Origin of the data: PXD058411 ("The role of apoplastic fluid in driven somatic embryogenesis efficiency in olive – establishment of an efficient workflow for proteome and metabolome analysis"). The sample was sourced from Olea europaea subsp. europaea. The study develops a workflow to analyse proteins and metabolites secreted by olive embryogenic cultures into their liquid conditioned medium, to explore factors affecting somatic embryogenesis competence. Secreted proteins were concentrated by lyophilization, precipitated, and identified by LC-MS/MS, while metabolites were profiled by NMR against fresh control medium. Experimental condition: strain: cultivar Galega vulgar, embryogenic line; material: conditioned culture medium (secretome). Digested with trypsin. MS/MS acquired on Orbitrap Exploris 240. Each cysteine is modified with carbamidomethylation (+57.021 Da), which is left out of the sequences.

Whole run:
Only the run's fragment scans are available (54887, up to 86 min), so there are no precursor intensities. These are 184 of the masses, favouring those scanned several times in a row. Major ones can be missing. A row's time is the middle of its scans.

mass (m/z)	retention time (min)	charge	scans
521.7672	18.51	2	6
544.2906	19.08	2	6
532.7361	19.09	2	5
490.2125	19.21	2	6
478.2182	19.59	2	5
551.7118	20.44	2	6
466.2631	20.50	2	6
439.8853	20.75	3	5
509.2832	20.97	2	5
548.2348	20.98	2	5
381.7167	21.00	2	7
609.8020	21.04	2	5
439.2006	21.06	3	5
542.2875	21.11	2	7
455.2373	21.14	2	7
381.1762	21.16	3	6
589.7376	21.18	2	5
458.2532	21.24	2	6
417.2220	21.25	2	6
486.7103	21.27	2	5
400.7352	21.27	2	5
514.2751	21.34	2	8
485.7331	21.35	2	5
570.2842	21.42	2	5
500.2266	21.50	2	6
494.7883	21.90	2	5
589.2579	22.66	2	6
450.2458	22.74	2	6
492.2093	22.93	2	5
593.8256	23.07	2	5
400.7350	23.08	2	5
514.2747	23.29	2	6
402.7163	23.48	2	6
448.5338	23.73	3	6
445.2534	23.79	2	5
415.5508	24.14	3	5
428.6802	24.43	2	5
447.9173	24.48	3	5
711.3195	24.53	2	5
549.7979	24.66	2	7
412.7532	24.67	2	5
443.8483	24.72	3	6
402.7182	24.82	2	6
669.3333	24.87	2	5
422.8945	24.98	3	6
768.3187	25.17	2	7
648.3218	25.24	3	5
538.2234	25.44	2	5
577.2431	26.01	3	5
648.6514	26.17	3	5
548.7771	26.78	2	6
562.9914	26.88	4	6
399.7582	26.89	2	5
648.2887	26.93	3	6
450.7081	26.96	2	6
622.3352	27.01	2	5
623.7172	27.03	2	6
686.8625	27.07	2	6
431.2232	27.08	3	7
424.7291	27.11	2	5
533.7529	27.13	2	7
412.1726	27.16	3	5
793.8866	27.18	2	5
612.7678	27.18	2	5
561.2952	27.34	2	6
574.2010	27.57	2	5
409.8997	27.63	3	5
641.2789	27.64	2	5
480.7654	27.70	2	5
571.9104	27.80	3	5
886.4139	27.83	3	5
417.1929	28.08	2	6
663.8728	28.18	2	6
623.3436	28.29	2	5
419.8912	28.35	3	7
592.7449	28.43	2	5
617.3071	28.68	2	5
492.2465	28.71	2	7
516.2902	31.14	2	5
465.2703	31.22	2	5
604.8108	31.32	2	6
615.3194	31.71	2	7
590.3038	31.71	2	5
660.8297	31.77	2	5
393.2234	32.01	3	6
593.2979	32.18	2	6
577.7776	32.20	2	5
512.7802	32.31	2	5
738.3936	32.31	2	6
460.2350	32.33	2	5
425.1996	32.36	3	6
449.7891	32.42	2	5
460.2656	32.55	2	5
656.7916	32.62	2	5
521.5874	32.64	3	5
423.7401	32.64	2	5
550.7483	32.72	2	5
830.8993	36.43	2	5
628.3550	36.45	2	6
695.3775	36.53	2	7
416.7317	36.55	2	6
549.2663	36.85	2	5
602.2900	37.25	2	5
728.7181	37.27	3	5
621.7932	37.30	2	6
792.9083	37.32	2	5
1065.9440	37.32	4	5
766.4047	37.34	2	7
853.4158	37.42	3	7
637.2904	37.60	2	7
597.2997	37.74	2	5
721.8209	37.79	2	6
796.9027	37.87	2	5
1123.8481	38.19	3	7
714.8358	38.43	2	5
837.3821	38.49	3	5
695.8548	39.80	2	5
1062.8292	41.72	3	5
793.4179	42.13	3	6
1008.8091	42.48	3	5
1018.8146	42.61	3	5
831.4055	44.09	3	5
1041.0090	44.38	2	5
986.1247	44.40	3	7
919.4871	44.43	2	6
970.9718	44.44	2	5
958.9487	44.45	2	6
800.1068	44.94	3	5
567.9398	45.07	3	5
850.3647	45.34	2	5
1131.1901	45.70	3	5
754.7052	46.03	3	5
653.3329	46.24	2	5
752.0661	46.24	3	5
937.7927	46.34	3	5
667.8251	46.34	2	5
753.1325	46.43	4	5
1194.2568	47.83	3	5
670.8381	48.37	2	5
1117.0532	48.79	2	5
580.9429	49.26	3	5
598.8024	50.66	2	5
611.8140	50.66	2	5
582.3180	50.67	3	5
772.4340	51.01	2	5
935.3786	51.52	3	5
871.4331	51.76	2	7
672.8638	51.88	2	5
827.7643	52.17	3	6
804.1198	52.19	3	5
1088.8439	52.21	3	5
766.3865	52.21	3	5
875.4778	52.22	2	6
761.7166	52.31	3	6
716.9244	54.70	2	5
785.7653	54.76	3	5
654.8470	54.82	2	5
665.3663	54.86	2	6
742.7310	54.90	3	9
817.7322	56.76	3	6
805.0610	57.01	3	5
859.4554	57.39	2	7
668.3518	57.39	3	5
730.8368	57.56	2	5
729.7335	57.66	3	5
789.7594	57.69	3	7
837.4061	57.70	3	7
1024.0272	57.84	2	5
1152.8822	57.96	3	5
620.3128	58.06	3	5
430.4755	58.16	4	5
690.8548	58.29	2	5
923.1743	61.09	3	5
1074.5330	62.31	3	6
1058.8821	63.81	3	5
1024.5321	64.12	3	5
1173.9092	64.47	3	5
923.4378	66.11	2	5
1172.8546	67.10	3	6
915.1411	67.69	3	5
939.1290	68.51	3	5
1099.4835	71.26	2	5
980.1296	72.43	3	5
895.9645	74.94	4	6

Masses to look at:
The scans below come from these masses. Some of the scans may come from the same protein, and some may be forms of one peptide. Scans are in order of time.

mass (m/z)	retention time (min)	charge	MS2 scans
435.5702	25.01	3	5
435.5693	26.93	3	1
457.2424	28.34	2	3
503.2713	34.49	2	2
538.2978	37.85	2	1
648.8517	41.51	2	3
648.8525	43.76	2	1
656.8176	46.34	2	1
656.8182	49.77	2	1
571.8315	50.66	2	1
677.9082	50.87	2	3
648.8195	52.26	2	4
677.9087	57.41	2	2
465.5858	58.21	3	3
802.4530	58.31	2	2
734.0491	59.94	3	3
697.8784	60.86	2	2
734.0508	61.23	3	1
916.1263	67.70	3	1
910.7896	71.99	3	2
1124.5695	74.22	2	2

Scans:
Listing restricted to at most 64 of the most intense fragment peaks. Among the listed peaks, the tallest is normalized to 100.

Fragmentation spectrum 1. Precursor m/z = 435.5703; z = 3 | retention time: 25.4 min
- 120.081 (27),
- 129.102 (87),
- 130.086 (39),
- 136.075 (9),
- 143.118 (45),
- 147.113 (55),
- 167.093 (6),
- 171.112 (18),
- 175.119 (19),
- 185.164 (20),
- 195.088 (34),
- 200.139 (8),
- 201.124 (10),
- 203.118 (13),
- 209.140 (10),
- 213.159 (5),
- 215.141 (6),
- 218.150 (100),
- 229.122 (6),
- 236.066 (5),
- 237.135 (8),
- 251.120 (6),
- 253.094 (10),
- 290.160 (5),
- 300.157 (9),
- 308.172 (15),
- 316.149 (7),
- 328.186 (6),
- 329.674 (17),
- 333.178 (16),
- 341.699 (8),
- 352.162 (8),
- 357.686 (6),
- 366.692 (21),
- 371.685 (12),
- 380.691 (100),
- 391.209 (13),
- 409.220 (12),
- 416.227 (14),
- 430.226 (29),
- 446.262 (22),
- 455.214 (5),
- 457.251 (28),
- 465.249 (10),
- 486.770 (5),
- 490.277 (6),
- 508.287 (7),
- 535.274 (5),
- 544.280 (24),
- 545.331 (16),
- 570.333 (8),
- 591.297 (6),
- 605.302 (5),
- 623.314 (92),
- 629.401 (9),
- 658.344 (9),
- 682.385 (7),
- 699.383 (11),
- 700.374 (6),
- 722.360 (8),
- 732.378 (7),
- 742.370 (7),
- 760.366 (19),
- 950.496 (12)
What it could be: {"HGLTVDHVIDAK": "high"}
Protein: Berberine bridge enzyme-like 21 (OLEA9_A087760, A0A8S0TPM4)
Fragment matches:
* 380.691 = b7²⁺
* 218.150 = y2
* 623.314 = b6
* 129.102 = y1-H2O
* 147.113 = y1
* 143.118 = internal-GL-CO
* 130.086 = y1-NH3
* 195.088 = b2
* 430.226 = b8²⁺
* 544.280 = b10²⁺
* 446.262 = y4
* 185.164 = internal-VI-CO
* 760.366 = b7
* 171.112 = internal-GL
* 545.331 = y5
* 333.178 = y3
* 308.172 = b3
* 391.209 = b4-H2O
* 409.220 = b4
* 371.685 = b7-H2O²⁺
* 201.124 = y2-NH3
* 253.094 = internal-DH
* 209.140 = internal-HV-CO
* 465.249 = internal-DHVI
* 300.157 = internal-IDA
* 200.139 = y2-H2O
* 237.135 = internal-HV
* 352.162 = internal-VDH
* 341.699 = y6²⁺
* 732.378 = a7
* 742.370 = b7-H2O
* 316.149 = y3-NH3
* 682.385 = y6
* 508.287 = b5
* 167.093 = y3²⁺
* 328.186 = internal-VID
* 490.277 = b5-H2O
* 215.141 = internal-LT
* 605.302 = b6-H2O
* 290.160 = b3-H2O
* 535.274 = b10-H2O²⁺
* 213.159 = internal-VI
* 486.770 = b9²⁺

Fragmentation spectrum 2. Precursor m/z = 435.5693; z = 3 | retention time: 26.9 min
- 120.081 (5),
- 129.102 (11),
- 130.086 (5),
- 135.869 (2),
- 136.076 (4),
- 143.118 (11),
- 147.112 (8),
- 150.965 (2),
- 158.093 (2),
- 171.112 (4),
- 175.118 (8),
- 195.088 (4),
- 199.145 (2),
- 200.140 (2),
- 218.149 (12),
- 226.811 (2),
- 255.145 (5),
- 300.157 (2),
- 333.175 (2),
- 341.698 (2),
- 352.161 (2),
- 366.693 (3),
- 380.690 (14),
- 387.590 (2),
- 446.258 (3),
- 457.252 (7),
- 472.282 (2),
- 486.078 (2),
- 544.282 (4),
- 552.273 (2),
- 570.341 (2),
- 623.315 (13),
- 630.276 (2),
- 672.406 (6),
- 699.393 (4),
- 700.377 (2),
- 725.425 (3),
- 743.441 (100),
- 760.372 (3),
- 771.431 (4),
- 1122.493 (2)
Same precursor as scan 1, but 2 min later. Shared peaks include scan 1's b7, b7²⁺, b10²⁺, y1, y2, y3, y4 and y6²⁺.
What it could be: {"HGLTVDHVIDAK": "high"}
Protein: Berberine bridge enzyme-like 21 (OLEA9_A087760, A0A8S0TPM4)
Fragment matches:
* 380.690 = b7²⁺
* 623.315 = b6
* 218.149 = y2
* 129.102 = y1-H2O
* 147.112 = y1
* 130.086 = y1-NH3
* 544.282 = b10²⁺
* 195.088 = b2
* 760.372 = b7
* 446.258 = y4
* 300.157 = internal-IDA
* 341.698 = y6²⁺
* 200.140 = y2-H2O
* 333.175 = y3
* 352.161 = internal-VDH

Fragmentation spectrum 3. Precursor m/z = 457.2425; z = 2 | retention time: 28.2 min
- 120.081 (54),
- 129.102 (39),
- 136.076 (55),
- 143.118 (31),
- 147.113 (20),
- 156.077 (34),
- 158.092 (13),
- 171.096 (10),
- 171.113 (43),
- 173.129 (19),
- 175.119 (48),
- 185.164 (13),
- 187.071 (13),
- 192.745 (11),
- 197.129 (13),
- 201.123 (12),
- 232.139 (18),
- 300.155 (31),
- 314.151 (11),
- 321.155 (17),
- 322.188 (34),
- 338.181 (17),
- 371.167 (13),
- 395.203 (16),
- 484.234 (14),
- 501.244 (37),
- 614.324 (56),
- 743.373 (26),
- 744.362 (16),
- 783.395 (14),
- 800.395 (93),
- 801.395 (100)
What it could be: {"LGELYYR": "fairly high", "IGELYYR": "very low"}
Protein: Berberine bridge enzyme-like 21 (OLEA9_A087760, A0A8S0TPM4)
Fragment matches (best match):
* 800.395 = y6
* 614.324 = y4
* 136.076 = immonium Y
* 175.119 = y1
* 171.113 = b2
* 501.244 = y3
* 143.118 = a2
* 300.155 = b3
* 743.373 = y5
* 338.181 = y2
* 321.155 = y2-NH3
* 158.092 = y1-NH3
* 187.071 = internal-GE

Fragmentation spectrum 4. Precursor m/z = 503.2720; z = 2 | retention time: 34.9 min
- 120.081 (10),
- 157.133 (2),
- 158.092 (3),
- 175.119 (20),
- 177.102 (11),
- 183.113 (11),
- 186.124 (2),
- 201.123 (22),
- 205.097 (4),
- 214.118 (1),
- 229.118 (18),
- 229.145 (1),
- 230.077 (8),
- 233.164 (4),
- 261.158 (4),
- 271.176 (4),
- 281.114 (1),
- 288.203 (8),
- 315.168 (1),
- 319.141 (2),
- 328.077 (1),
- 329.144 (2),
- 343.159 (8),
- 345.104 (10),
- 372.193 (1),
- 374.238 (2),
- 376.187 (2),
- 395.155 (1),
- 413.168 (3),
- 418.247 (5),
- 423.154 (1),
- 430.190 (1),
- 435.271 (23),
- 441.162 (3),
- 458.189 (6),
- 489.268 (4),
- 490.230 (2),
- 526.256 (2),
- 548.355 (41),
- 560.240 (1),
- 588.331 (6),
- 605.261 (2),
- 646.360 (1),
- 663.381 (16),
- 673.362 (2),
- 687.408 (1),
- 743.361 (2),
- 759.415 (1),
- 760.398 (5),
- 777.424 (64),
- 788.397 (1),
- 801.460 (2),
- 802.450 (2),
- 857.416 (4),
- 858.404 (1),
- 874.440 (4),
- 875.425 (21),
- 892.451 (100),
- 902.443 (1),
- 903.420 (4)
What it could be: {"IDNDLFIR": "high"}
Protein: Berberine bridge enzyme-like 21 (OLEA9_A087760, A0A8S0TPM4)
Fragment matches:
* 892.451 = y7
* 777.424 = y6
* 548.355 = y4
* 435.271 = y3
* 201.123 = a2
* 875.425 = y7-NH3
* 175.119 = y1
* 229.118 = b2
* 663.381 = y5
* 345.104 = internal-DND
* 120.081 = immonium F
* 230.077 = internal-DN
* 288.203 = y2
* 343.159 = b3
* 458.189 = b4
* 418.247 = y3-NH3
* 760.398 = y6-NH3
* 874.440 = y7-H2O
* 261.158 = internal-LF
* 271.176 = y2-NH3
* 233.164 = internal-LF-CO
* 489.268 = internal-DLFI
* 441.162 = b4-NH3
* 158.092 = y1-NH3
* 490.230 = internal-NDLF
* 376.187 = internal-DLF
* 646.360 = y5-NH3
* 430.190 = a4
* 759.415 = y6-H2O
* 315.168 = a3

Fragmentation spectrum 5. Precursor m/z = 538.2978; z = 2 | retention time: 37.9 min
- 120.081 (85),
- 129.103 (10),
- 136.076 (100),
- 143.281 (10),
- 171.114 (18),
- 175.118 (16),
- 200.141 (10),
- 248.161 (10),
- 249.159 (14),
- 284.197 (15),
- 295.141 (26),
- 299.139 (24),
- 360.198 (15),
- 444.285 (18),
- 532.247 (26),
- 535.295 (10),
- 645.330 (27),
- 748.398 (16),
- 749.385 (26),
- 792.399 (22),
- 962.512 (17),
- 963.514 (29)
What it could be: {"IGLFLGDANR": "high"}
Protein: Berberine bridge enzyme-like 21 (OLEA9_A087760, A0A8S0TPM4)
Fragment matches:
* 120.081 = immonium F
* 645.330 = y6
* 532.247 = y5
* 792.399 = y7
* 171.114 = b2
* 962.512 = y9
* 175.118 = y1
* 360.198 = y3
* 284.197 = b3

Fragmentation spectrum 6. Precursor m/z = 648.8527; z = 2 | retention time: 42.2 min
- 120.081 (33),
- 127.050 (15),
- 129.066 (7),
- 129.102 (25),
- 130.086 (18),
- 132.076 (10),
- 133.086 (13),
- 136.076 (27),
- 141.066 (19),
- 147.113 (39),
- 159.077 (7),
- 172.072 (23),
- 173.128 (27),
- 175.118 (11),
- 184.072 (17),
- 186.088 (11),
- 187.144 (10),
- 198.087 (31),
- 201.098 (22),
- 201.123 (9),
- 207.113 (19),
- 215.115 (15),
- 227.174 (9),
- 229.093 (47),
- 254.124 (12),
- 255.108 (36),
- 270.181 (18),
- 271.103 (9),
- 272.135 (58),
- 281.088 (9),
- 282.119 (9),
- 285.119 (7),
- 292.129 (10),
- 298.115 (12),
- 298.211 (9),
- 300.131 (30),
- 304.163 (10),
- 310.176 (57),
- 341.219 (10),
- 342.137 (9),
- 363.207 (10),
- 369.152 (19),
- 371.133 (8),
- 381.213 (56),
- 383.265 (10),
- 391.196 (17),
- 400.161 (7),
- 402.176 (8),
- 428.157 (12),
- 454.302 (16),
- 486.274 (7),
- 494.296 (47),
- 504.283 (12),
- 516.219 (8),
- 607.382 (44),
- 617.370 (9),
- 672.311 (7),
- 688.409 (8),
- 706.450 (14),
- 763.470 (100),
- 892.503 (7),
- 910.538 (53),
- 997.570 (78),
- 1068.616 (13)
What it could be: {"GGGGASFGVILAYK": "high"}
Protein: Berberine bridge enzyme-like 21 (OLEA9_A087760, A0A8S0TPM4)
Fragment matches:
* 763.470 = y7
* 997.570 = y9
* 272.135 = a5
* 310.176 = y2
* 381.213 = y3
* 910.538 = y8
* 494.296 = y4
* 229.093 = b4
* 607.382 = y5
* 147.113 = y1
* 120.081 = immonium F
* 300.131 = b5
* 136.076 = immonium Y
* 129.102 = y1-H2O
* 172.072 = b3
* 201.098 = a4
* 141.066 = internal-AS-H2O
* 369.152 = b6-H2O
* 130.086 = y1-NH3
* 270.181 = internal-GVI
* 391.196 = internal-SFGV
* 706.450 = y6
* 1068.616 = y10
* 186.088 = internal-GGA
* 304.163 = internal-FGV
* 383.265 = internal-GVIL
* 292.129 = internal-SFG
* 227.174 = internal-IL
* 282.119 = b5-H2O
* 298.211 = internal-ILA
* 516.219 = b7-H2O
* 129.066 = internal-GA
* 672.311 = b9-H2O
* 159.077 = internal-AS

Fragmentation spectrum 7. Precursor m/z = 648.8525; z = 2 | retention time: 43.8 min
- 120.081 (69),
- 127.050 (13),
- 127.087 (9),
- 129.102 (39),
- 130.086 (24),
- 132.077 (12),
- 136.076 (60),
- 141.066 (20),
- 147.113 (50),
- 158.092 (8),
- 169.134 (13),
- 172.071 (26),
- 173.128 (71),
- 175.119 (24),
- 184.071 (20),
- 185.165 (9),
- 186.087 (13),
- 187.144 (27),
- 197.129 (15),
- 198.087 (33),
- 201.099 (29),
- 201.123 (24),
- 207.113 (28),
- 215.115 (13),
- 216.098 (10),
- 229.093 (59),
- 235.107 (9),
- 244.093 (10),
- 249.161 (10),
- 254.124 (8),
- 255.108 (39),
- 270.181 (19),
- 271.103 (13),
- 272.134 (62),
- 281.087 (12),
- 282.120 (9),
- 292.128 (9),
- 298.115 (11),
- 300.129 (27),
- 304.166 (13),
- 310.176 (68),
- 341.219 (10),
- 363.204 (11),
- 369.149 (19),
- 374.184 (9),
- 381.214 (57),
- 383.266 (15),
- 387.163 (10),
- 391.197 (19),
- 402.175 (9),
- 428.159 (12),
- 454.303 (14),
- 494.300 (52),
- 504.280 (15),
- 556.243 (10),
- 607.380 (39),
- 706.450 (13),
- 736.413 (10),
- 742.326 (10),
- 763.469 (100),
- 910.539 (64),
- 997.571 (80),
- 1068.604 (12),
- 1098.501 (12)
Same precursor as scan 6, but 2 min later. The peaks in common include that scan's y3, y4, y5, y6, y7, y8, y9 and y10.
What it could be: {"GGGGASFGVILAYK": "high"}
Protein: Berberine bridge enzyme-like 21 (OLEA9_A087760, A0A8S0TPM4)
Fragment matches:
* 763.469 = y7
* 997.571 = y9
* 120.081 = immonium F
* 310.176 = y2
* 910.539 = y8
* 272.134 = a5
* 136.076 = immonium Y
* 229.093 = b4
* 381.214 = y3
* 494.300 = y4
* 147.113 = y1
* 129.102 = y1-H2O
* 607.380 = y5
* 198.087 = internal-GAS-H2O
* 201.099 = a4
* 207.113 = internal-SF-CO
* 300.129 = b5
* 172.071 = b3
* 130.086 = y1-NH3
* 391.197 = internal-SFGV
* 270.181 = internal-GVI
* 369.149 = b6-H2O
* 383.266 = internal-GVIL
* 304.166 = internal-FGV
* 706.450 = y6
* 186.087 = internal-GGA
* 1068.604 = y10
* 363.204 = y3-H2O
* 216.098 = internal-GAS
* 387.163 = b6
* 292.128 = internal-SFG
* 282.120 = b5-H2O
* 235.107 = internal-SF

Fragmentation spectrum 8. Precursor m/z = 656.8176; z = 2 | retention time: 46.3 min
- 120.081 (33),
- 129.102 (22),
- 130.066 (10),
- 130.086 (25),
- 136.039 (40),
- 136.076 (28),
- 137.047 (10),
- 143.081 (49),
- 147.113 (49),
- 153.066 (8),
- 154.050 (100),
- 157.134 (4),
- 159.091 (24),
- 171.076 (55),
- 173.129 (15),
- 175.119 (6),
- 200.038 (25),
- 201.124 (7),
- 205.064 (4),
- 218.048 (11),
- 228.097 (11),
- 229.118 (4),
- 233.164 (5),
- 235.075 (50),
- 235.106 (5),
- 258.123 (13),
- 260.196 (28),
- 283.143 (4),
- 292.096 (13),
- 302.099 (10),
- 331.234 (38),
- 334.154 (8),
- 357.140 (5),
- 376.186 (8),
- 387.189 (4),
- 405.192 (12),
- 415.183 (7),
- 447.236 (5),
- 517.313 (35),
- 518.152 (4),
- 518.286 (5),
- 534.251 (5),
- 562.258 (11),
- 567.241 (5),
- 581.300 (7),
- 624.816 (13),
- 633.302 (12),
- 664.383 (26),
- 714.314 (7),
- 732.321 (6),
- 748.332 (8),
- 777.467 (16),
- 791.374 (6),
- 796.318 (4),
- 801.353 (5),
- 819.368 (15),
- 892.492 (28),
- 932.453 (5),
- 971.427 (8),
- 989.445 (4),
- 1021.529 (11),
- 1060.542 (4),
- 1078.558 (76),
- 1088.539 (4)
What it could be: {"SM(ox)GEDLFWAIK": "high"}
Protein: Berberine bridge enzyme-like 21 (OLEA9_A087760, A0A8S0TPM4)
Fragment matches:
* 1078.558 = y9
* 171.076 = b2-CH4SO
* 235.075 = b2
* 147.113 = y1
* 331.234 = y3
* 517.313 = y4
* 120.081 = immonium F
* 892.492 = y7
* 260.196 = y2
* 664.383 = y5
* 130.086 = y1-NH3
* 159.091 = immonium W
* 129.102 = y1-H2O
* 777.467 = y6
* 292.096 = b3
* 624.816 = precursor-CH4SO²⁺
* 258.123 = internal-WA
* 405.192 = internal-FWA
* 228.097 = b3-CH4SO
* 1021.529 = y8
* 302.099 = internal-GED
* 376.186 = internal-DLF
* 334.154 = internal-FW
* 201.124 = internal-DL-CO
* 415.183 = internal-GEDL
* 732.321 = b7-CH4SO
* 357.140 = b4-CH4SO
* 447.236 = internal-LFW
* 205.064 = internal-M(ox)G
* 518.152 = b5-H2O
* 229.118 = internal-DL
* 796.318 = b7
* 1060.542 = y9-H2O

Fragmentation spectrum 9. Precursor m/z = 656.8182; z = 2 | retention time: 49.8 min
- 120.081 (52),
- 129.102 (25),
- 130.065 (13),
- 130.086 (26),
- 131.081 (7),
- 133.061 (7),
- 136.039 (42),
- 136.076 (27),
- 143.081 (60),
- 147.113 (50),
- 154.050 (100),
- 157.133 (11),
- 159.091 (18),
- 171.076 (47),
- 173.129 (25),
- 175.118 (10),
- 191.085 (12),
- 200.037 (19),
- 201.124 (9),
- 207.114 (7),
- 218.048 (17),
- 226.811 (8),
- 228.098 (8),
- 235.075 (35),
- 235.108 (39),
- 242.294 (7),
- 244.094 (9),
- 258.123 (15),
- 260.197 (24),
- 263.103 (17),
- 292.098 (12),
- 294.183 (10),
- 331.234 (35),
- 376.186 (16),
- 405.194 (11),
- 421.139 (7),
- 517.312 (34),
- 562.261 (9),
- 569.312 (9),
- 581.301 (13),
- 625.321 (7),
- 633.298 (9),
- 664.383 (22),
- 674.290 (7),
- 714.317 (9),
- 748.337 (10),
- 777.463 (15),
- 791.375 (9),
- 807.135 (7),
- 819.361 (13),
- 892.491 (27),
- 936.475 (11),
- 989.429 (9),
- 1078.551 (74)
Same precursor as scan 8, but 3 min later. The peaks in common include that scan's y1, y2, y3, y4, y5, y6, y7 and y9.
What it could be: {"SM(ox)GEDLFWAIK": "high"}
Protein: Berberine bridge enzyme-like 21 (OLEA9_A087760, A0A8S0TPM4)
Fragment matches:
* 1078.551 = y9
* 120.081 = immonium F
* 147.113 = y1
* 171.076 = b2-CH4SO
* 331.234 = y3
* 235.075 = b2
* 517.312 = y4
* 892.491 = y7
* 130.086 = y1-NH3
* 129.102 = y1-H2O
* 260.197 = y2
* 664.383 = y5
* 159.091 = immonium W
* 376.186 = internal-DLF
* 777.463 = y6
* 292.098 = b3
* 405.194 = internal-FWA
* 989.429 = b9-CH4SO
* 228.098 = b3-CH4SO
* 421.139 = b4

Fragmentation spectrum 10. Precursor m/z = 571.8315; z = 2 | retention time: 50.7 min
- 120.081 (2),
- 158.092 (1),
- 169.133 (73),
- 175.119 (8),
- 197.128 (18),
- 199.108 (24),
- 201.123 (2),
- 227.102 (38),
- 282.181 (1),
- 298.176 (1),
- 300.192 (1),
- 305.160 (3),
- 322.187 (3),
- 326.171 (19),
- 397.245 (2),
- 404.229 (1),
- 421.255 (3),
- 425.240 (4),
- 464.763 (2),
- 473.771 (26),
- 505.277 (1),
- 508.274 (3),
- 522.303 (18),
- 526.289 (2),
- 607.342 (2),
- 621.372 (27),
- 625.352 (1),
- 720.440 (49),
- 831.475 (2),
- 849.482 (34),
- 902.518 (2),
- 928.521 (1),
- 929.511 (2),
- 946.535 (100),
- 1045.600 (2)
What it could be: {"PVPEVVTVFR": "high"}
Protein: Berberine bridge enzyme-like 21 (OLEA9_A087760, A0A8S0TPM4)
Fragment matches:
* 946.535 = y8
* 169.133 = a2
* 720.440 = y6
* 227.102 = internal-PE
* 849.482 = y7
* 473.771 = y8²⁺
* 199.108 = internal-PE-CO
* 326.171 = internal-VPE
* 522.303 = y4
* 197.128 = b2
* 175.119 = y1
* 425.240 = y7²⁺
* 421.255 = y3
* 305.160 = y2-NH3
* 322.187 = y2
* 831.475 = y7-H2O
* 526.289 = internal-PEVVT
* 929.511 = y8-NH3
* 1045.600 = y9
* 464.763 = y8-H2O²⁺
* 120.081 = immonium F
* 201.123 = internal-VT
* 928.521 = y8-H2O
* 625.352 = internal-PEVVTV
* 158.092 = y1-NH3
* 404.229 = y3-NH3
* 300.192 = internal-VVT
* 282.181 = internal-VVT-H2O
* 505.277 = y4-NH3

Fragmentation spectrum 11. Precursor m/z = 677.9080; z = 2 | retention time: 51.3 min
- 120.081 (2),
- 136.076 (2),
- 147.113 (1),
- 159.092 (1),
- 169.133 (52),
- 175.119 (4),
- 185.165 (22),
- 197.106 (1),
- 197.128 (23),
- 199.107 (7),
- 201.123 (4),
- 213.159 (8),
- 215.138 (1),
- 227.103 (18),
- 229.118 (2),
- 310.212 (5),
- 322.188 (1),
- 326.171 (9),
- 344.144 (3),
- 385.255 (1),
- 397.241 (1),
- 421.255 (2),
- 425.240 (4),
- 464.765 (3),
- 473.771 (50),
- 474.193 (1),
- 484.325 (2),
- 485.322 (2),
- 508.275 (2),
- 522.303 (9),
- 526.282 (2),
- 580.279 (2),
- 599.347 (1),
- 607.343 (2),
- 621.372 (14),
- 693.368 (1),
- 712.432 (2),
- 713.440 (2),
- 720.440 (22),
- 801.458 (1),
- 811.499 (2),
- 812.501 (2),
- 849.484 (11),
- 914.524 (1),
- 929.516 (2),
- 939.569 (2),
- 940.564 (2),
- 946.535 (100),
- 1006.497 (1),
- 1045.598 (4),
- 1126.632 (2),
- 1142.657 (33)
Relative to scan 10, this peptide measures about 212.15 Da heavier. The peaks in common include scan 10's y3, y4, y6, y7, y7²⁺, y8, y8²⁺ and y9.
What it could be: {"LVPVPEVVTVFR": "high"}
Protein: Berberine bridge enzyme-like 21 (OLEA9_A087760, A0A8S0TPM4)
Fragment matches:
* 946.535 = y8
* 169.133 = internal-VP-CO
* 473.771 = y8²⁺
* 1142.657 = y10
* 197.128 = internal-VP
* 720.440 = y6
* 185.165 = a2
* 227.103 = internal-PE
* 621.372 = y5
* 849.484 = y7
* 326.171 = internal-VPE
* 522.303 = y4
* 213.159 = b2
* 199.107 = internal-PE-CO
* 310.212 = b3
* 1045.598 = y9
* 201.123 = internal-VT
* 175.119 = y1
* 425.240 = y7²⁺
* 464.765 = y8-H2O²⁺
* 120.081 = immonium F
* 421.255 = y3
* 929.516 = y8-NH3
* 322.188 = y2
Another precursor seems to contribute: DLDAGAVLDVPLR (2+), giving b2 229.118, b3 344.144, y3 385.255, y4 484.325, y5 599.347, y6 712.432, y7 811.499

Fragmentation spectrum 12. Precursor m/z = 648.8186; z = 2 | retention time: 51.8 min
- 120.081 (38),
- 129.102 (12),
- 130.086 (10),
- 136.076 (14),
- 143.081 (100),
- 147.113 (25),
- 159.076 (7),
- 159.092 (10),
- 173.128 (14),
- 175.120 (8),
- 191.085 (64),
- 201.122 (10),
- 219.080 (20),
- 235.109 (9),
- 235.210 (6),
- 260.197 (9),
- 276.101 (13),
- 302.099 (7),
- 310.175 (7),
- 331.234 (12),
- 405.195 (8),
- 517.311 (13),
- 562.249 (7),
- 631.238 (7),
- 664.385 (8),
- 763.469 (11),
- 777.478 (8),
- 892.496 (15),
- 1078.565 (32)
Compared with scan 8, the neutral mass is about 16.00 Da lighter. Shared peaks include scan 8's y1, y2, y3, y4, y5, y7 and y9. Moved by the same mass: scan 8's b2 to 219.080, b3 to 276.101.
What it could be: {"SMGEDLFWAIK": "high"}
Protein: Berberine bridge enzyme-like 21 (OLEA9_A087760, A0A8S0TPM4)
Fragment matches:
* 191.085 = a2
* 120.081 = immonium F
* 1078.565 = y9
* 147.113 = y1
* 219.080 = b2
* 892.496 = y7
* 517.311 = y4
* 276.101 = b3
* 331.234 = y3
* 129.102 = y1-H2O
* 159.092 = immonium W
* 130.086 = y1-NH3
* 260.197 = y2
* 405.195 = internal-FWA
* 664.385 = y5
* 302.099 = internal-GED

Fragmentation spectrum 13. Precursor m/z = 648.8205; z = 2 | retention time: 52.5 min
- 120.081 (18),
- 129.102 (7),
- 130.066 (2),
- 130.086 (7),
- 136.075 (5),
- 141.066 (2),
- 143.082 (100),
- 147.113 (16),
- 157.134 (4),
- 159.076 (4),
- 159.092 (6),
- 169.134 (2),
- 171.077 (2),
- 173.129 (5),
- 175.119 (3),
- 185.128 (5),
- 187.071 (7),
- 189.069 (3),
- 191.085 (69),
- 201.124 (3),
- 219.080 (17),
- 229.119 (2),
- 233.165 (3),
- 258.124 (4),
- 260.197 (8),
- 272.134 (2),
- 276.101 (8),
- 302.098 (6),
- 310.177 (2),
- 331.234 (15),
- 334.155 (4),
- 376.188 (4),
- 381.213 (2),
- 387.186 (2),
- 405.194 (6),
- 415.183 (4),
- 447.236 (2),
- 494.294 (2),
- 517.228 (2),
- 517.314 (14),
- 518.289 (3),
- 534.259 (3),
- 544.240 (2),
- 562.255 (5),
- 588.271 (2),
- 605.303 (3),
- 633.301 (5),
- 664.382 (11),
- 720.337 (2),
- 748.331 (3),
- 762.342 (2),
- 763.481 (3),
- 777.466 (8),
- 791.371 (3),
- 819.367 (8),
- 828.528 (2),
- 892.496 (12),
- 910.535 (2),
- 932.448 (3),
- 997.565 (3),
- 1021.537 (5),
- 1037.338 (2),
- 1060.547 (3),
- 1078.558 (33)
The same precursor as scan 12. Recurring here: that scan's b3, y1, y2, y3, y4, y5, y7 and y9.
What it could be: {"SMGEDLFWAIK": "high"}
Protein: Berberine bridge enzyme-like 21 (OLEA9_A087760, A0A8S0TPM4)
Fragment matches:
* 191.085 = a2
* 1078.558 = y9
* 120.081 = immonium F
* 219.080 = b2
* 147.113 = y1
* 331.234 = y3
* 517.314 = y4
* 892.496 = y7
* 664.382 = y5
* 276.101 = b3
* 777.466 = y6
* 260.197 = y2
* 130.086 = y1-NH3
* 129.102 = y1-H2O
* 187.071 = internal-GE
* 159.092 = immonium W
* 302.098 = internal-GED
* 405.194 = internal-FWA
* 1021.537 = y8
* 185.128 = internal-AI
* 258.124 = internal-WA
* 376.188 = internal-DLF
* 415.183 = internal-GEDL
* 159.076 = internal-GE-CO
* 334.155 = internal-FW
* 157.134 = internal-AI-CO
* 201.124 = internal-DL-CO
* 1060.547 = y9-H2O
* 605.303 = y10²⁺
* 189.069 = internal-MG
* 447.236 = internal-LFW
* 229.119 = internal-DL

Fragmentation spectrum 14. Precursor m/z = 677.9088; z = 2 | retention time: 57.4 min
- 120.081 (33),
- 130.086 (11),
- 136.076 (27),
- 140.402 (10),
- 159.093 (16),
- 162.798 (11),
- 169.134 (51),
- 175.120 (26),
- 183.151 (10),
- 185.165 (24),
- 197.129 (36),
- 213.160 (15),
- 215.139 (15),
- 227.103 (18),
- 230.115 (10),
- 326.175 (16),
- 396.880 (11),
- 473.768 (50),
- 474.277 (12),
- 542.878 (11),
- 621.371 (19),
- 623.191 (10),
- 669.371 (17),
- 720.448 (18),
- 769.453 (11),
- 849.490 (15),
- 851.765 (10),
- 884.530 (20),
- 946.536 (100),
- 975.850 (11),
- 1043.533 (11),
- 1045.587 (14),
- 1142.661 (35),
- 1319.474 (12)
Same precursor as scan 11, but 6 min later. Recurring here: scan 11's y1, y5, y6, y7, y8, y8²⁺, y9 and y10.
What it could be: {"LVPVPEVVTVFR": "high"}
Protein: Berberine bridge enzyme-like 21 (OLEA9_A087760, A0A8S0TPM4)
Fragment matches:
* 946.536 = y8
* 169.134 = internal-VP-CO
* 473.768 = y8²⁺
* 197.129 = internal-VP
* 1142.661 = y10
* 120.081 = immonium F
* 175.120 = y1
* 185.165 = a2
* 621.371 = y5
* 720.448 = y6
* 227.103 = internal-PE
* 213.160 = b2
* 849.490 = y7
* 1045.587 = y9

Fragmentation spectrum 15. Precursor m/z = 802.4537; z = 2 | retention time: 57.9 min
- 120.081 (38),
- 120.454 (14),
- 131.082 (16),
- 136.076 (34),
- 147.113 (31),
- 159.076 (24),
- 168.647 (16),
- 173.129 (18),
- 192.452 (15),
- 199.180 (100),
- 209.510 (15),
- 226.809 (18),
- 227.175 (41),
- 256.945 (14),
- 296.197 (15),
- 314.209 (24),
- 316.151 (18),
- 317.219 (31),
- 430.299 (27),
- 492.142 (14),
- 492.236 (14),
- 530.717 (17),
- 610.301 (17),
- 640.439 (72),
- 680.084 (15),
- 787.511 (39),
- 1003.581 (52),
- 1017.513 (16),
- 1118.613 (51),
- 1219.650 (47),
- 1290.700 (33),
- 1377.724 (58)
What it could be: {"LLSATDSEFPLLGLK": "high"}
Protein: Berberine bridge enzyme-like 21 (OLEA9_A087760, A0A8S0TPM4)
Fragment matches:
* 199.180 = a2
* 640.439 = y6
* 1377.724 = y13
* 1003.581 = y9
* 1118.613 = y10
* 1219.650 = y11
* 227.175 = b2
* 787.511 = y7
* 120.081 = immonium F
* 1290.700 = y12
* 147.113 = y1
* 317.219 = y3
* 430.299 = y4
* 314.209 = b3
* 159.076 = internal-SA
* 131.082 = internal-SA-CO
* 296.197 = b3-H2O

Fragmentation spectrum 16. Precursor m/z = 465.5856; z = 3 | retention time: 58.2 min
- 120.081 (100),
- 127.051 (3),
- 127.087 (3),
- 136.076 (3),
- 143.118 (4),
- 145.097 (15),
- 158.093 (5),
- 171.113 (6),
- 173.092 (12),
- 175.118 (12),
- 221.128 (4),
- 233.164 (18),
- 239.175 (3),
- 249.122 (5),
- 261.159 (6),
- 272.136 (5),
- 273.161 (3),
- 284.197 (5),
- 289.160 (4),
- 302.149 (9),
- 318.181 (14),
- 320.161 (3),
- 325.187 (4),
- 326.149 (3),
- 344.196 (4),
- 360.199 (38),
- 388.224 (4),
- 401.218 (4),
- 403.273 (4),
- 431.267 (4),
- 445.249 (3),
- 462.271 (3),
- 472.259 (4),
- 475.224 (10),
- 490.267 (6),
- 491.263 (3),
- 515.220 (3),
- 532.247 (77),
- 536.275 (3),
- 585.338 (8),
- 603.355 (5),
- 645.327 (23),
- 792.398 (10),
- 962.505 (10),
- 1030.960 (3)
Against scan 5, this peptide measures about 319.15 Da heavier. The peaks in common include that scan's y1, y3, y5, y6, y7 and y9. Moved by the same mass: scan 5's b2 to 490.267 (b5 here), b3 to 603.355 (b6 here).
What it could be: {"ATFIGLFLGDANR": "high"}
Protein: Berberine bridge enzyme-like 21 (OLEA9_A087760, A0A8S0TPM4)
Fragment matches:
* 120.081 = immonium F
* 532.247 = y5
* 360.199 = y3
* 645.327 = y6
* 233.164 = internal-FI-CO
* 145.097 = a2
* 318.181 = internal-FIG
* 175.118 = y1
* 173.092 = b2
* 475.224 = y4
* 792.398 = y7
* 962.505 = y9
* 302.149 = b3-H2O
* 585.338 = b6-H2O
* 490.267 = b5
* 261.159 = internal-FI
* 171.113 = internal-IG
* 272.136 = y2-NH3
* 249.122 = internal-TF
* 603.355 = b6
* 284.197 = internal-IGL
* 158.093 = y1-NH3
* 221.128 = internal-TF-CO
* 143.118 = internal-IG-CO
* 472.259 = b5-H2O
* 289.160 = y2
* 431.267 = internal-FIGL
* 320.161 = b3
* 462.271 = a5
* 515.220 = y5-NH3

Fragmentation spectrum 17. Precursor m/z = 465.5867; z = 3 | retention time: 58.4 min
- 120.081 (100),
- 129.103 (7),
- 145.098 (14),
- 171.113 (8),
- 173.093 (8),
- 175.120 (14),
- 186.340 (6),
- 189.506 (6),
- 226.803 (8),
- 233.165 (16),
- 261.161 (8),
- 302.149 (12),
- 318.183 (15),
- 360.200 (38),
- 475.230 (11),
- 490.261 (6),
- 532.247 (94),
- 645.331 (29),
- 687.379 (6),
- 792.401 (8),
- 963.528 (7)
The same precursor as scan 16 and at about the same time. Shared peaks include that scan's b2, b5, y1, y3, y4, y5, y6 and y7.
What it could be: {"ATFIGLFLGDANR": "high"}
Protein: Berberine bridge enzyme-like 21 (OLEA9_A087760, A0A8S0TPM4)
Fragment matches:
* 120.081 = immonium F
* 532.247 = y5
* 360.200 = y3
* 645.331 = y6
* 233.165 = internal-FI-CO
* 318.183 = internal-FIG
* 145.098 = a2
* 175.120 = y1
* 302.149 = b3-H2O
* 475.230 = y4
* 171.113 = internal-IG
* 792.401 = y7
* 261.161 = internal-FI
* 173.093 = b2
* 490.261 = b5

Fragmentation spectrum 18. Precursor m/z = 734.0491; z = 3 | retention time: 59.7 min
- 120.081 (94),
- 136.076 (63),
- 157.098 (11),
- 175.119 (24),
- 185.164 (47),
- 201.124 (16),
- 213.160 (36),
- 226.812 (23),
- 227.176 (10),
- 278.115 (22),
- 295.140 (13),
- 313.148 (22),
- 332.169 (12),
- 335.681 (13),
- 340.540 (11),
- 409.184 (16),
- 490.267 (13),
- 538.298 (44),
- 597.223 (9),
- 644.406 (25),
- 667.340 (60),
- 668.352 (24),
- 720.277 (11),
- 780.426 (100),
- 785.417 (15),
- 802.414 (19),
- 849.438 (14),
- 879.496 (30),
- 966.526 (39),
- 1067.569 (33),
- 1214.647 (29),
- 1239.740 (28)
What it could be: {"IVYNPTNPSFTSVLESYIR": "high"}
Protein: Berberine bridge enzyme-like 21 (OLEA9_A087760, A0A8S0TPM4)
Fragment matches:
* 780.426 = y6
* 120.081 = immonium F
* 136.076 = immonium Y
* 667.340 = y5
* 185.164 = a2
* 538.298 = y4
* 966.526 = y8
* 213.160 = b2
* 1067.569 = y9
* 879.496 = y7
* 1214.647 = y10
* 175.119 = y1
* 278.115 = internal-YN
* 313.148 = internal-NPT
* 802.414 = b7
* 490.267 = b4
* 295.140 = internal-NPT-H2O

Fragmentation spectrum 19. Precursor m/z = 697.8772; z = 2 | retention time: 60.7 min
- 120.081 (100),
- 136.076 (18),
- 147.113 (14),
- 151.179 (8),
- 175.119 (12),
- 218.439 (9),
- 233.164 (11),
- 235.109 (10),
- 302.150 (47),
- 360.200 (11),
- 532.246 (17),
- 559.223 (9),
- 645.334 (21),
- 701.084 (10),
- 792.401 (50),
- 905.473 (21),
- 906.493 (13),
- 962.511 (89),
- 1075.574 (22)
The same neutral mass as scan 17, at another charge, but 2 min later. The peaks in common include scan 17's y1, y3, y5, y6 and y7.
What it could be: {"ATFIGLFLGDANR": "high"}
Protein: Berberine bridge enzyme-like 21 (OLEA9_A087760, A0A8S0TPM4)
Fragment matches:
* 120.081 = immonium F
* 962.511 = y9
* 792.401 = y7
* 302.150 = b3-H2O
* 1075.574 = y10
* 645.334 = y6
* 905.473 = y8
* 532.246 = y5
* 175.119 = y1
* 360.200 = y3

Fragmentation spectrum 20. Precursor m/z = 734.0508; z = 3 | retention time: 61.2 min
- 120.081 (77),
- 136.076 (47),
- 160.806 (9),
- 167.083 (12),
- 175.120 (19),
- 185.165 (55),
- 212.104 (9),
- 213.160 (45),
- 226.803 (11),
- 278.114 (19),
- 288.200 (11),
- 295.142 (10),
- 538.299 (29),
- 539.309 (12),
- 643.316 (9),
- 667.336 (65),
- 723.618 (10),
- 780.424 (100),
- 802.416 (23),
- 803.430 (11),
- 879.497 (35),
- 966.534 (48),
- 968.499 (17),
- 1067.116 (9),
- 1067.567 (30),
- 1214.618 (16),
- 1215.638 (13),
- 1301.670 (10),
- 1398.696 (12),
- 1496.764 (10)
The same precursor as scan 18, but 2 min later. Recurring here: that scan's b7, y1, y4, y5, y6, y7, y8 and y9.
What it could be: {"IVYNPTNPSFTSVLESYIR": "high"}
Protein: Berberine bridge enzyme-like 21 (OLEA9_A087760, A0A8S0TPM4)
Fragment matches:
* 780.424 = y6
* 120.081 = immonium F
* 667.336 = y5
* 185.165 = a2
* 966.534 = y8
* 136.076 = immonium Y
* 213.160 = b2
* 879.497 = y7
* 1067.567 = y9
* 538.299 = y4
* 802.416 = b7
* 175.120 = y1
* 278.114 = internal-YN
* 968.499 = b9-H2O
* 1214.618 = y10
* 288.200 = y2
* 1301.670 = y11
* 212.104 = internal-NP

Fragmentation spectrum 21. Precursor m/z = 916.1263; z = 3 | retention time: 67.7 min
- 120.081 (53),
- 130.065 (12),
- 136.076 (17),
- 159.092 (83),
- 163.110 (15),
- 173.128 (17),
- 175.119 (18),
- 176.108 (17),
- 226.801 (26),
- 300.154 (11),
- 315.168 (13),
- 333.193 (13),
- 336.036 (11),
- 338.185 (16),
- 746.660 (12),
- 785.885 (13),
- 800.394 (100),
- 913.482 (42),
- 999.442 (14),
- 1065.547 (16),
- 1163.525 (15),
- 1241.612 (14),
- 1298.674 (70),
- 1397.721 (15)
Relative to scan 3, this peptide measures about 1832.89 Da heavier. Shared peaks include scan 3's y1, y2 and y6.
What it could be: {"SINIDM(ox)ATETAWVGSGALLGELYYR": "fairly high"}
Protein: Berberine bridge enzyme-like 21 (OLEA9_A087760, A0A8S0TPM4)
Fragment matches:
* 800.394 = y6
* 159.092 = immonium W
* 1298.674 = y12
* 913.482 = y7
* 175.119 = y1
* 173.128 = a2
* 136.076 = immonium Y
* 338.185 = y2
* 1163.525 = b11
* 315.168 = b3
* 300.154 = internal-LGE

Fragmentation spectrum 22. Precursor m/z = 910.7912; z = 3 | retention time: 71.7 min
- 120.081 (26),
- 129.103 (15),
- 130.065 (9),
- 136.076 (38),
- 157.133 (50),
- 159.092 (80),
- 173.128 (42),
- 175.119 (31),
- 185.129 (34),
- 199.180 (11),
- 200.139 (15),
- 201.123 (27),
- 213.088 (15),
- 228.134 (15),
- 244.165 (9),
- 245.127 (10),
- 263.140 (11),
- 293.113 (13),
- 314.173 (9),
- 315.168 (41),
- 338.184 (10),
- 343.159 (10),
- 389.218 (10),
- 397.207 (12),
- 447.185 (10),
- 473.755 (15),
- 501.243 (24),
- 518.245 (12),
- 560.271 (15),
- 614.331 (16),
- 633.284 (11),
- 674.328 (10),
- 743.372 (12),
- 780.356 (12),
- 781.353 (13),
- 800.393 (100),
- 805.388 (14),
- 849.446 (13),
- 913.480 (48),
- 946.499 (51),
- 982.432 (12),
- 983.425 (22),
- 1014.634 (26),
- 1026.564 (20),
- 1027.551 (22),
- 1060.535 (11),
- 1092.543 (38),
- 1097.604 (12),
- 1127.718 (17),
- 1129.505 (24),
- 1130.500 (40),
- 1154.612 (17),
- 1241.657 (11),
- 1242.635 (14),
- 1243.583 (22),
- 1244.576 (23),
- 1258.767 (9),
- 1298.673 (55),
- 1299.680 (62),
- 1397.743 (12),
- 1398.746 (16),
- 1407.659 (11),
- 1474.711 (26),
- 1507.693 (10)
Against scan 21, this peptide measures about 16.01 Da lighter. Recurring here: scan 21's b3, y1, y2, y6, y7 and y12.
What it could be: {"SINIDMATETAWVGSGALLGELYYR": "high"}
Protein: Berberine bridge enzyme-like 21 (OLEA9_A087760, A0A8S0TPM4)
Fragment matches:
* 800.393 = y6
* 159.092 = immonium W
* 1299.680 = y12 M+1
* 1298.673 = y12
* 157.133 = internal-AL-CO
* 913.480 = y7
* 173.128 = a2
* 315.168 = b3
* 1130.500 = b11-NH3
* 136.076 = immonium Y
* 185.129 = internal-AL
* 175.119 = y1
* 201.123 = b2
* 1129.505 = b11-H2O
* 501.243 = y3
* 1026.564 = y8
* 1154.612 = y10
* 1398.746 = y13 M+1
* 614.331 = y4
* 200.139 = internal-IN-CO
* 228.134 = internal-IN
* 1397.743 = y13
* 743.372 = y5
* 1097.604 = y9
* 1241.657 = y11
* 338.184 = y2
* 343.159 = internal-NID
* 674.328 = b6

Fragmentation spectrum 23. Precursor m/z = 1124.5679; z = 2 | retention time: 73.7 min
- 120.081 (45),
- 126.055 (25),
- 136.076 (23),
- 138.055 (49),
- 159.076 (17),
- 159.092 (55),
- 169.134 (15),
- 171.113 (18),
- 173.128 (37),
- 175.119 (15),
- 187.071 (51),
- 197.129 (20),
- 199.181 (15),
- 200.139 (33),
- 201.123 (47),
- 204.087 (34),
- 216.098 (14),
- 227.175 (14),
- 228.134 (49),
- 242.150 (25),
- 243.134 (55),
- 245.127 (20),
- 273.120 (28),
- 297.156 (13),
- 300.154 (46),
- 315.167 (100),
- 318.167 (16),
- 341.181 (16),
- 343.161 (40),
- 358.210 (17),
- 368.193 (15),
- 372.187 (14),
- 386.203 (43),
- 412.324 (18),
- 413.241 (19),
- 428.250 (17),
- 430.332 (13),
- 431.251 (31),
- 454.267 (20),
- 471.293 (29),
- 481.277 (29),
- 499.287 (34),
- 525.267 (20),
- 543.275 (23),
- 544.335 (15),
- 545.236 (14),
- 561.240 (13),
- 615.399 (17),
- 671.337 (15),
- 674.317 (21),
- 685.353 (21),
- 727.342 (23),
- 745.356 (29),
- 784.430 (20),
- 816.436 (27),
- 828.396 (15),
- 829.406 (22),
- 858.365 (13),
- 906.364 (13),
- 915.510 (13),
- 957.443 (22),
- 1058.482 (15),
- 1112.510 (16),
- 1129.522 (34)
Against scan 22, this peptide measures about 482.23 Da lighter. Shared peaks include that scan's b2, b3 and b6. Shifted by that mass: scan 22's y6 to 318.167 (y3 here), y7 to 431.251 (y4 here), y8 to 544.335 (y5 here), y12 to 816.436 (y9 here), y13 to 915.510 (y10 here).
What it could be: {"SINIDMATETAWVGSGALLGEL": "high"}
Protein: Berberine bridge enzyme-like 21 (OLEA9_A087760, A0A8S0TPM4)
Fragment matches:
* 315.167 = b3
* 159.092 = immonium W
* 243.134 = y2-H2O
* 187.071 = internal-GE
* 228.134 = internal-IN
* 201.123 = b2
* 300.154 = y3-H2O
* 343.161 = internal-NID
* 173.128 = a2
* 1129.522 = b11-H2O
* 200.139 = internal-IN-CO
* 431.251 = y4
* 745.356 = b7
* 273.120 = internal-GSGA
* 816.436 = y9
* 242.150 = internal-GAL
* 543.275 = b5
* 727.342 = b7-H2O
* 957.443 = b9-H2O
* 674.317 = b6
* 525.267 = b5-H2O
* 413.241 = y4-H2O
* 171.113 = internal-LG
* 159.076 = internal-GE-CO
* 428.250 = b4
* 318.167 = y3
* 828.396 = b8-H2O
* 544.335 = y5
* 199.181 = internal-LL-CO
* 1058.482 = b10-H2O
* 227.175 = internal-LL
* 216.098 = internal-SGA
* 297.156 = b3-H2O
* 915.510 = y10

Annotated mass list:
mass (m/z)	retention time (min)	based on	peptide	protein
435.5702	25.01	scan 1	HGLTVDHVIDAK	Berberine bridge enzyme-like 21 (A0A8S0TPM4)
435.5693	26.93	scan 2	HGLTVDHVIDAK	Berberine bridge enzyme-like 21 (A0A8S0TPM4)
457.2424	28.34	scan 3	LGELYYR	Berberine bridge enzyme-like 21 (A0A8S0TPM4)
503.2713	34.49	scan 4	IDNDLFIR	Berberine bridge enzyme-like 21 (A0A8S0TPM4)
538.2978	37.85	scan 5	IGLFLGDANR	Berberine bridge enzyme-like 21 (A0A8S0TPM4)
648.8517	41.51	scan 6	GGGGASFGVILAYK	Berberine bridge enzyme-like 21 (A0A8S0TPM4)
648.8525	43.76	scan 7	GGGGASFGVILAYK	Berberine bridge enzyme-like 21 (A0A8S0TPM4)
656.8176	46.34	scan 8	SM(ox)GEDLFWAIK	Berberine bridge enzyme-like 21 (A0A8S0TPM4)
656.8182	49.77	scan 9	SM(ox)GEDLFWAIK	Berberine bridge enzyme-like 21 (A0A8S0TPM4)
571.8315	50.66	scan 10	PVPEVVTVFR	Berberine bridge enzyme-like 21 (A0A8S0TPM4)
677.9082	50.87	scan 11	LVPVPEVVTVFR	Berberine bridge enzyme-like 21 (A0A8S0TPM4)
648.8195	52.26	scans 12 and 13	SMGEDLFWAIK	Berberine bridge enzyme-like 21 (A0A8S0TPM4)
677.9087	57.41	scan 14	LVPVPEVVTVFR	Berberine bridge enzyme-like 21 (A0A8S0TPM4)
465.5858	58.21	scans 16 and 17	ATFIGLFLGDANR	Berberine bridge enzyme-like 21 (A0A8S0TPM4)
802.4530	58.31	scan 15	LLSATDSEFPLLGLK	Berberine bridge enzyme-like 21 (A0A8S0TPM4)
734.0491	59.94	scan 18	IVYNPTNPSFTSVLESYIR	Berberine bridge enzyme-like 21 (A0A8S0TPM4)
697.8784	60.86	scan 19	ATFIGLFLGDANR	Berberine bridge enzyme-like 21 (A0A8S0TPM4)
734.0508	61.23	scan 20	IVYNPTNPSFTSVLESYIR	Berberine bridge enzyme-like 21 (A0A8S0TPM4)
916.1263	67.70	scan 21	SINIDM(ox)ATETAWVGSGALLGELYYR	Berberine bridge enzyme-like 21 (A0A8S0TPM4)
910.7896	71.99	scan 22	SINIDMATETAWVGSGALLGELYYR	Berberine bridge enzyme-like 21 (A0A8S0TPM4)
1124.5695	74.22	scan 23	SINIDMATETAWVGSGALLGEL	Berberine bridge enzyme-like 21 (A0A8S0TPM4)

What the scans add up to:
- Scans 1, 2, 3, 4, 5, 6, 7, 8, 9, 10, 11, 12, 13, 14, 15, 16, 17, 18, 19, 20, 21, 22 and 23: 13 peptides of Berberine bridge enzyme-like 21 (OLEA9_A087760, A0A8S0TPM4). These scans cover residues 44-62, 130-154, 190-201, 214-238, 241-252, 275-282 and 298-325 of its 531 residues.